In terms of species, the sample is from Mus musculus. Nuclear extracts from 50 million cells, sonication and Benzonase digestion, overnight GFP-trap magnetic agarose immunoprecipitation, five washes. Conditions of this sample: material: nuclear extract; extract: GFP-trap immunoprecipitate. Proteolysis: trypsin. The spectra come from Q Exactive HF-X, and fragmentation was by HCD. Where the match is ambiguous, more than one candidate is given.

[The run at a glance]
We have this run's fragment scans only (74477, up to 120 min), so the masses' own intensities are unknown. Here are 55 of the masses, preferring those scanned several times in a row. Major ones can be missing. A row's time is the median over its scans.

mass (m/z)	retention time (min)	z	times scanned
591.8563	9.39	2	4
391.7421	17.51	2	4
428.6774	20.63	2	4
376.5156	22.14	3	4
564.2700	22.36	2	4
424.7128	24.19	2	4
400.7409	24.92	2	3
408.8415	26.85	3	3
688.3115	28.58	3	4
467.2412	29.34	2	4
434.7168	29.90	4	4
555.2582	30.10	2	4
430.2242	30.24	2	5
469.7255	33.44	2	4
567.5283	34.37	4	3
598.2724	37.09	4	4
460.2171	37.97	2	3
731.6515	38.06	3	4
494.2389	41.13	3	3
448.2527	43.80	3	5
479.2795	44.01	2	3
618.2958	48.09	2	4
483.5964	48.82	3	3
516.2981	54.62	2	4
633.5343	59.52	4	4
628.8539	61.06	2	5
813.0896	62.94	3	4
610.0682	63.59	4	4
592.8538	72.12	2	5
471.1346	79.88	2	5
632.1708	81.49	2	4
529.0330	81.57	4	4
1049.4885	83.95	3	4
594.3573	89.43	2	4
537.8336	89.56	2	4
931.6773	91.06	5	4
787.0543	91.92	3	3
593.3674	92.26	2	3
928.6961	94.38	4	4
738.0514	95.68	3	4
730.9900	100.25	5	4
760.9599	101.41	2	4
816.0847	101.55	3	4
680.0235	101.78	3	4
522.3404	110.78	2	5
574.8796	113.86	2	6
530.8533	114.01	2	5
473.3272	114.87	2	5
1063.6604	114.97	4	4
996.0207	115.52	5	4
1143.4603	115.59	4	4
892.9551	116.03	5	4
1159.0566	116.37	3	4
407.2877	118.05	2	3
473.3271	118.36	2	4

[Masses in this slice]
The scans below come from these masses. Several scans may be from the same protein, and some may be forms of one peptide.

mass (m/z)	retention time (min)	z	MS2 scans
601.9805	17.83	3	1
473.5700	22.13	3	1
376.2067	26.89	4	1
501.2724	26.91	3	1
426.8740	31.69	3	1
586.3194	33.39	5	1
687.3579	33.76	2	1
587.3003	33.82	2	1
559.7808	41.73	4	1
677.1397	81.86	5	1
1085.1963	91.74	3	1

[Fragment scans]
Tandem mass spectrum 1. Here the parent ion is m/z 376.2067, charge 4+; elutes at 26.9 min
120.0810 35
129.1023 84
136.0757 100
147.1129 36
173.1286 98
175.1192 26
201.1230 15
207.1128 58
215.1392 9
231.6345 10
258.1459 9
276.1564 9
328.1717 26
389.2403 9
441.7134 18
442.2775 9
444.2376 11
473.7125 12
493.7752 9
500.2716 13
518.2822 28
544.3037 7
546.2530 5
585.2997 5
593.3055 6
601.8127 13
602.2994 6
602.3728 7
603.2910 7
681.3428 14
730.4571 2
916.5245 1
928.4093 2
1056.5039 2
Interpreted peaks: y1 = 147.1129; y5 = 602.3728; y6 = 730.4571; y8 = 916.5245; y10^2+ = 544.3037; y11^2+ = 601.8127; b2 = 201.1230; y1-18 = 129.1023; y11-17^2+ = 593.3055; b9-18^2+ = 441.7134; a2 = 173.1286
Best candidate: SLVDGNGEKPVMKK (confidence 0.99)
From: Lymphocyte-specific helicase (Hells, Q60848)

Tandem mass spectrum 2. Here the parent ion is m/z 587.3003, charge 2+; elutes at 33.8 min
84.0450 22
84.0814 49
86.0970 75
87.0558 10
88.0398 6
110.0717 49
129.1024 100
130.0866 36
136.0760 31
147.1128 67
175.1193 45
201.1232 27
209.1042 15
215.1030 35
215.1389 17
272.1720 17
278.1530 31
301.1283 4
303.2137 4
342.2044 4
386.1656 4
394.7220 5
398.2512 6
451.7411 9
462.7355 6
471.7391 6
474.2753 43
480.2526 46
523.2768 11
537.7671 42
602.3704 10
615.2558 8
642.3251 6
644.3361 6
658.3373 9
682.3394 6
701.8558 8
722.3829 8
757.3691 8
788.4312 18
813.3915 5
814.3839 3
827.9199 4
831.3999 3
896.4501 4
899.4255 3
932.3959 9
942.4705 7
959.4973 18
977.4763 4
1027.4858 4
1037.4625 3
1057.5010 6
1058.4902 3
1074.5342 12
Interpreted peaks: y1 = 147.1128; y2 = 278.1530; y4 = 474.2753; y5 = 602.3704; y7 = 788.4312; y7^2+ = 394.7220; y8^2+ = 451.7411; y9 = 959.4973; y9^2+ = 480.2526; y10 = 1074.5342; y10^2+ = 537.7671; b2 = 215.1030; b4 = 386.1656; b9 = 896.4501; b10 = 1027.4858; y1-18 = 129.1024; y1-17 = 130.0866; y9-17 = 942.4705; y9-17^2+ = 471.7391; y10-17 = 1057.5010; immonium E-18 = 84.0450; immonium K-17 = 84.0814; immonium N = 87.0558; immonium D = 88.0398
Best candidate: VDGNGEKPVMK (confidence 0.99)
From: Lymphocyte-specific helicase (Hells, Q60848)

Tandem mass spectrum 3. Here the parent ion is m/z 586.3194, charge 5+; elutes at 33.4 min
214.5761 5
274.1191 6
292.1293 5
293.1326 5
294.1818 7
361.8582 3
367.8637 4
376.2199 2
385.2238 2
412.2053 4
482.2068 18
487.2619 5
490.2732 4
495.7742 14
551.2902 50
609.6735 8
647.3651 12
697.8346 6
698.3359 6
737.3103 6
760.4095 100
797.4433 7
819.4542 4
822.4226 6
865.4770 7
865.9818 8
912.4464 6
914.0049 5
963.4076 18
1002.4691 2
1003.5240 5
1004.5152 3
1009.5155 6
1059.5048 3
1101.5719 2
Interpreted peaks: y8 = 1009.5155; y10^2+ = 647.3651; y12^2+ = 760.4095; y14^2+ = 865.4770; y15^2+ = 914.0049; y15^3+ = 609.6735; b4 = 490.2732; b9^2+ = 487.2619; b10 = 1101.5719; b10^2+ = 551.2902; b10^3+ = 367.8637; b3-18 = 385.2238; y14^2+ iso1 = 865.9818
Best candidate: K(+42.05)TMSKPSNGQPPIPEKRPPEVQHFR (confidence 0.35); else other (confidence 0.65)
From: Histone-lysine N-methyltransferase EHMT2 (Ehmt2, Q9Z148), if the peptide is right

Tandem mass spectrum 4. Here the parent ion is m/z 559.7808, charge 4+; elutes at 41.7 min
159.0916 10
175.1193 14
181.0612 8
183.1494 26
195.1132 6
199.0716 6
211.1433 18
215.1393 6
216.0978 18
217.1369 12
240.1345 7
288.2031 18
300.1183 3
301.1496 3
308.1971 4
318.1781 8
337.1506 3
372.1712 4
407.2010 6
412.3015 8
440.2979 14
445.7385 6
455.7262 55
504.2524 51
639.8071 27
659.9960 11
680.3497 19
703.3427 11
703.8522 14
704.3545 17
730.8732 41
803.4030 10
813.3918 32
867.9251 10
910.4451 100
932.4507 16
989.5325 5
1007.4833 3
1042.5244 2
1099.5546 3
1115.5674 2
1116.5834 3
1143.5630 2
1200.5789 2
Interpreted peaks: y1 = 175.1193; y2 = 288.2031; y7^2+ = 445.7385; y10^2+ = 639.8071; y11^2+ = 703.8522; y13^2+ = 803.4030; y14^2+ = 867.9251; y15^2+ = 932.4507; y17^3+ = 703.3427; b15^2+ = 910.4451; immonium W = 159.0916; y11^2+ iso1 = 704.3545
Best candidate: KMLEEAQKSWDRESTEIR (confidence 0.99)
From: Lymphocyte-specific helicase (Hells, Q60848)

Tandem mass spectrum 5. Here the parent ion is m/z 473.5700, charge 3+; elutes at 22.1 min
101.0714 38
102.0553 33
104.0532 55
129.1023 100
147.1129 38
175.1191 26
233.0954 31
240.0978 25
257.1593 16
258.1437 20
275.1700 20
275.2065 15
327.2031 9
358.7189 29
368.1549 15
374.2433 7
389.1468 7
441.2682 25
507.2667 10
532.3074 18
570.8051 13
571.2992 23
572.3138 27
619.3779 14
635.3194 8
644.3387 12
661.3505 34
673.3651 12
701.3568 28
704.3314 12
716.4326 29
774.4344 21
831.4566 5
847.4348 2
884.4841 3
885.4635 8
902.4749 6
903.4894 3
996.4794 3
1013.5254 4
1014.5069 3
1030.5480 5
Interpreted peaks: y1 = 147.1129; y2 = 275.2065; y4 = 532.3074; y5 = 661.3505; y6 = 774.4344; y8 = 1030.5480; y10^2+ = 644.3387; b3 = 389.1468; y1-18 = 129.1023; y4-17^2+ = 258.1437; y7-18 = 884.4841; y7-17 = 885.4635; y8-17 = 1013.5254; y8-17^2+ = 507.2667; y9-18^2+ = 570.8051; y9-17^2+ = 571.2992; y10-18^2+ = 635.3194; a2 = 233.0954; int(QK) = 257.1593; immonium Q = 101.0714; immonium E = 102.0553; immonium M = 104.0532
Best candidate: MEQQQLEEQKK (confidence 0.99)
From: Lymphocyte-specific helicase (Hells, Q60848)
Looks chimeric with: RTIGSGEPGVSTKK/3 at m/z 472.93, with b6 = 572.3138; y6 = 619.3779; b7 = 701.3568; y7 = 716.4326

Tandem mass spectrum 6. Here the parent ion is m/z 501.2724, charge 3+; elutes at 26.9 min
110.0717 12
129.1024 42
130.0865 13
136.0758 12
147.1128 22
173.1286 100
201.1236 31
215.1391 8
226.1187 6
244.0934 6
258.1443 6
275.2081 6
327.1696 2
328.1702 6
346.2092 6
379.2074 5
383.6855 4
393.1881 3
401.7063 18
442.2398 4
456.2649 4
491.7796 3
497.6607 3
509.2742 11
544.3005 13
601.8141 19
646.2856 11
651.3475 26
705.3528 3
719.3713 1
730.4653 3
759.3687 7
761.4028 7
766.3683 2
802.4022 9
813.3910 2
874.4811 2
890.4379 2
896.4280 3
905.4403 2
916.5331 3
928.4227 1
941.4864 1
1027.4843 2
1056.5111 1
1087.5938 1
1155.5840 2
The same neutral mass as scan 1, at another charge and at about the same time. Shared peaks include that scan's b2, y1, y6, y8, y10^2+ and y11^2+.
Interpreted peaks: y1 = 147.1128; y2 = 275.2081; y6 = 730.4653; y8 = 916.5331; y10 = 1087.5938; y10^2+ = 544.3005; y11^2+ = 601.8141; y12^2+ = 651.3475; b2 = 201.1236; y1-18 = 129.1024; y1-17 = 130.0865; a2 = 173.1286; int(EK) = 258.1443; int(PVM) = 328.1702; int(KPVM) = 456.2649
Best candidate: SLVDGNGEKPVMKK (confidence 0.99)
From: Lymphocyte-specific helicase (Hells, Q60848)

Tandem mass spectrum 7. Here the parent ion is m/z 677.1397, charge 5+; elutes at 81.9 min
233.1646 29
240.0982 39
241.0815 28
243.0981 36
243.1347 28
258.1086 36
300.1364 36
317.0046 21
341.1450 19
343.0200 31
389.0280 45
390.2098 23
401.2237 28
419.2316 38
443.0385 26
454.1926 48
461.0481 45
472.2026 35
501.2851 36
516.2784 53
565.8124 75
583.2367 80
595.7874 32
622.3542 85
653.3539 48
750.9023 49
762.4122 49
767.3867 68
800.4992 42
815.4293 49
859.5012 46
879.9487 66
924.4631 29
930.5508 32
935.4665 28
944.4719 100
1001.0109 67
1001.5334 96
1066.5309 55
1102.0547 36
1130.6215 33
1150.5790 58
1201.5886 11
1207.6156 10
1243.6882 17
Interpreted peaks: y7 = 859.5012; y9^2+ = 501.2851; y10 = 1130.6215; y10^2+ = 565.8124; y11 = 1243.6882; y11^2+ = 622.3542; y13^2+ = 750.9023; y14^2+ = 815.4293; y15^2+ = 879.9487; y16^2+ = 944.4719; y17^2+ = 1001.0109; y18^2+ = 1066.5309; y19^2+ = 1102.0547; y20^2+ = 1150.5790; y20^3+ = 767.3867; b2 = 243.0981; b4 = 472.2026; y16-18^2+ = 935.4665; b4-18 = 454.1926; b5-18 = 583.2367; int(EQ-18) = 240.0982; int(LE) = 243.1347; int(EQ) = 258.1086; int(PAM) = 300.1364
Best candidate: (+42.01)-AEQTEPAVITPAMLEEEEQLEAAGLEKERK (confidence 0.99)
From: Lymphocyte-specific helicase (Hells, Q60848)

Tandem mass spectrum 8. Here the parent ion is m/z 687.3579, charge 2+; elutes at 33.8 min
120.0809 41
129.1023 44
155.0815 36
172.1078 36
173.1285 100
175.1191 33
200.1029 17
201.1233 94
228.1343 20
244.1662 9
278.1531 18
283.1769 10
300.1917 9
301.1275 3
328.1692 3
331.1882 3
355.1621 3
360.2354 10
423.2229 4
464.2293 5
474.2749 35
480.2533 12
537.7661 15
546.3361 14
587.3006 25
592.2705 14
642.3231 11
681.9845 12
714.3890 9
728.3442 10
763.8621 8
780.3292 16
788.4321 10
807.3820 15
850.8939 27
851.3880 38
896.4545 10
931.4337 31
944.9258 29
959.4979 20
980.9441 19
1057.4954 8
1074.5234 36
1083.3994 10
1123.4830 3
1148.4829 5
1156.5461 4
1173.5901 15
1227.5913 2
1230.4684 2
Relative to scan 6, this peptide measures about 128.09 Da lighter. Shared peaks include scan 6's b2. Shifted by that mass, divided by the ion's charge: scan 6's y8 to 788.4321 (y7 here), y10 to 959.4979 (y9 here), y10^2+ to 480.2533 (y9^2+ here), y11^2+ to 537.7661 (y10^2+ here), y12^2+ to 587.3006 (y11^2+ here).
Interpreted peaks: y2 = 278.1531; y4 = 474.2749; y7 = 788.4321; y9 = 959.4979; y9^2+ = 480.2533; y10 = 1074.5234; y10^2+ = 537.7661; y11 = 1173.5901; y11^2+ = 587.3006; b2 = 201.1233; b3 = 300.1917; y1-18 = 129.1023; y6-17 = 714.3890; y10-17 = 1057.4954; a2 = 173.1285; int(PVM) = 328.1692
Best candidate: SLVDGNGEKPVMK (confidence 0.99)
From: Lymphocyte-specific helicase (Hells, Q60848)

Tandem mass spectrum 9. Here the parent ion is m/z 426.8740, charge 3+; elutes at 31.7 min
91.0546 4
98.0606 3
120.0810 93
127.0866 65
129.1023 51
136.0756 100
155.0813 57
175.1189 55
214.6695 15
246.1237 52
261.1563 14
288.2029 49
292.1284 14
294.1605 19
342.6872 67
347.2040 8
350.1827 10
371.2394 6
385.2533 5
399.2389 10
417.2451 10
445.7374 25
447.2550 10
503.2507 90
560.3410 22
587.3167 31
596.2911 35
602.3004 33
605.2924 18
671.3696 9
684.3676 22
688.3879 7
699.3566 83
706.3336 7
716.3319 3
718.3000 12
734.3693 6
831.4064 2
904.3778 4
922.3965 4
Compared with scan 4, this peptide measures about 957.49 Da lighter. The peaks in common include that scan's y1, y2 and y7^2+.
Interpreted peaks: y1 = 175.1189; y2 = 288.2029; y3 = 417.2451; y6 = 734.3693; y7^2+ = 445.7374; y8^2+ = 503.2507; y9^2+ = 596.2911; y3-18 = 399.2389; y5-18 = 587.3167; y5-18^2+ = 294.1605; a2 = 246.1237
Best candidate: SWDRESTEIR (confidence 0.99)
From: Lymphocyte-specific helicase (Hells, Q60848)

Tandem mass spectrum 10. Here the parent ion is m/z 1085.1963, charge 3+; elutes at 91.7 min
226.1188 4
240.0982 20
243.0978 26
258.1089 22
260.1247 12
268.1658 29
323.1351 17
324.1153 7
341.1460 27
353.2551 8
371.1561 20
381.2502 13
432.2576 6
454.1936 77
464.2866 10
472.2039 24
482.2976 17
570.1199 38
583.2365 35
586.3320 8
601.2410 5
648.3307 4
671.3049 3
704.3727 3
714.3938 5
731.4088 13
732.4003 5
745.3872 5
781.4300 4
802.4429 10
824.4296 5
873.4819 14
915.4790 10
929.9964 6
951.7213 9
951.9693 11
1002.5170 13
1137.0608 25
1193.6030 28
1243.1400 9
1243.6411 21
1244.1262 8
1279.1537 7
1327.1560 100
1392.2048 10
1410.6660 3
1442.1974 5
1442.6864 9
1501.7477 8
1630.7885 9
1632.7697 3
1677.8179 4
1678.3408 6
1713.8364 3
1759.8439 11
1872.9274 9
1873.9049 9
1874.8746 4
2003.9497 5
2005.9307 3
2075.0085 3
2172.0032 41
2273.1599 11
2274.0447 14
Relative to scan 7, the neutral mass is about 128.10 Da lighter. The peaks in common include scan 7's b2 and b4. Moved by the same mass: that scan's y7 to 731.4088 (y6 here), y10 to 1002.5170 (y9 here).
Interpreted peaks: y3 = 432.2576; y6 = 731.4088; y7 = 802.4429; y8 = 873.4819; y9 = 1002.5170; y11 = 1243.6411; y13 = 1501.7477; y14 = 1630.7885; y15 = 1759.8439; y16 = 1872.9274; y17 = 2003.9497; y18 = 2075.0085; y20^2+ = 1137.0608; y21^2+ = 1193.6030; y22^2+ = 1243.1400; y24^2+ = 1327.1560; y26^2+ = 1442.1974; b2 = 243.0978; b3 = 371.1561; b4 = 472.2039; b5 = 601.2410; b4-18 = 454.1936; b5-18 = 583.2365; int(EQ-18) = 240.0982; int(EQ) = 258.1089; int(PAV) = 268.1658; int(PAVI) = 381.2502; int(PAVIT) = 482.2976; int(PAMLEE) = 671.3049
Best candidate: (+42.01)-AEQTEPAVITPAMLEEEEQLEAAGLEKER (confidence 0.99)
From: Lymphocyte-specific helicase (Hells, Q60848)

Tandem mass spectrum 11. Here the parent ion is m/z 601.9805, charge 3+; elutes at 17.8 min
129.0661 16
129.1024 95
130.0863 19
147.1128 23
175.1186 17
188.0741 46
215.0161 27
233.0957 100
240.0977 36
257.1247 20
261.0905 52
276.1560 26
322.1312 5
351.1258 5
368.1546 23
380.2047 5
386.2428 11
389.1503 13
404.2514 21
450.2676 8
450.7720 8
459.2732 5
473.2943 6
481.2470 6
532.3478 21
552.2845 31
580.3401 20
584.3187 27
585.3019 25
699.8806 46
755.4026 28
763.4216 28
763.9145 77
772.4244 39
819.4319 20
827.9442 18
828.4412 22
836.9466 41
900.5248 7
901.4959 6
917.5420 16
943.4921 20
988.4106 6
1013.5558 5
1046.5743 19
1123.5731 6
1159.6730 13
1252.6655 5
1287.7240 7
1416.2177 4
Relative to scan 5, the neutral mass is about 385.23 Da heavier. Shared peaks include scan 5's b3 and y1. Shifted by that mass, divided by the ion's charge: scan 5's y4 to 917.5420 (y7 here), y5 to 1046.5743 (y8 here), y6 to 1159.6730 (y9 here), y10^2+ to 836.9466 (y13^2+ here).
Interpreted peaks: y1 = 147.1128; y2 = 276.1560; y3 = 404.2514; y4 = 532.3478; y7 = 917.5420; y7^2+ = 459.2732; y8 = 1046.5743; y9 = 1159.6730; y9^2+ = 580.3401; y10 = 1287.7240; y12^2+ = 772.4244; y13^2+ = 836.9466; b2 = 261.0905; b3 = 389.1503; y1-18 = 129.1024; y1-17 = 130.0863; y3-18 = 386.2428; y7-17 = 900.5248; y7-18^2+ = 450.2676; y11-17^2+ = 699.8806; y12-18^2+ = 763.4216; y12-17^2+ = 763.9145; y13-18^2+ = 827.9442; y13-17^2+ = 828.4412; a2 = 233.0957; int(QQ) = 257.1247; y7-18^2+ iso1 = 450.7720
Best candidate: MEQQQLEEQKKKEK (confidence 0.99)
From: Lymphocyte-specific helicase (Hells, Q60848)

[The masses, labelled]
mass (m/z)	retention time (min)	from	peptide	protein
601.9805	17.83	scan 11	MEQQQLEEQKKKEK	Hells
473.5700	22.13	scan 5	MEQQQLEEQKK	Hells
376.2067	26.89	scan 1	SLVDGNGEKPVMKK	Hells
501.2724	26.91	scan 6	SLVDGNGEKPVMKK	Hells
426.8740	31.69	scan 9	SWDRESTEIR	Hells
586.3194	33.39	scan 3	K(+42.05)TMSKPSNGQPPIPEKRPPEVQHFR (only a guess)	Ehmt2, if the peptide is right
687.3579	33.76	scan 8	SLVDGNGEKPVMK	Hells
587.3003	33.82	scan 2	VDGNGEKPVMK	Hells
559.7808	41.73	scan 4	KMLEEAQKSWDRESTEIR	Hells
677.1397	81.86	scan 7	(+42.01)-AEQTEPAVITPAMLEEEEQLEAAGLEKERK	Hells
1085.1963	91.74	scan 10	(+42.01)-AEQTEPAVITPAMLEEEEQLEAAGLEKER	Hells

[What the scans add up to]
- Scans 1, 2, 4, 5, 6, 7, 8, 9, 10 and 11: 9 peptides of Lymphocyte-specific helicase (Hells, Q60848). These scans cover residues 2-48, 70-83 and 98-111 of its 821 residues.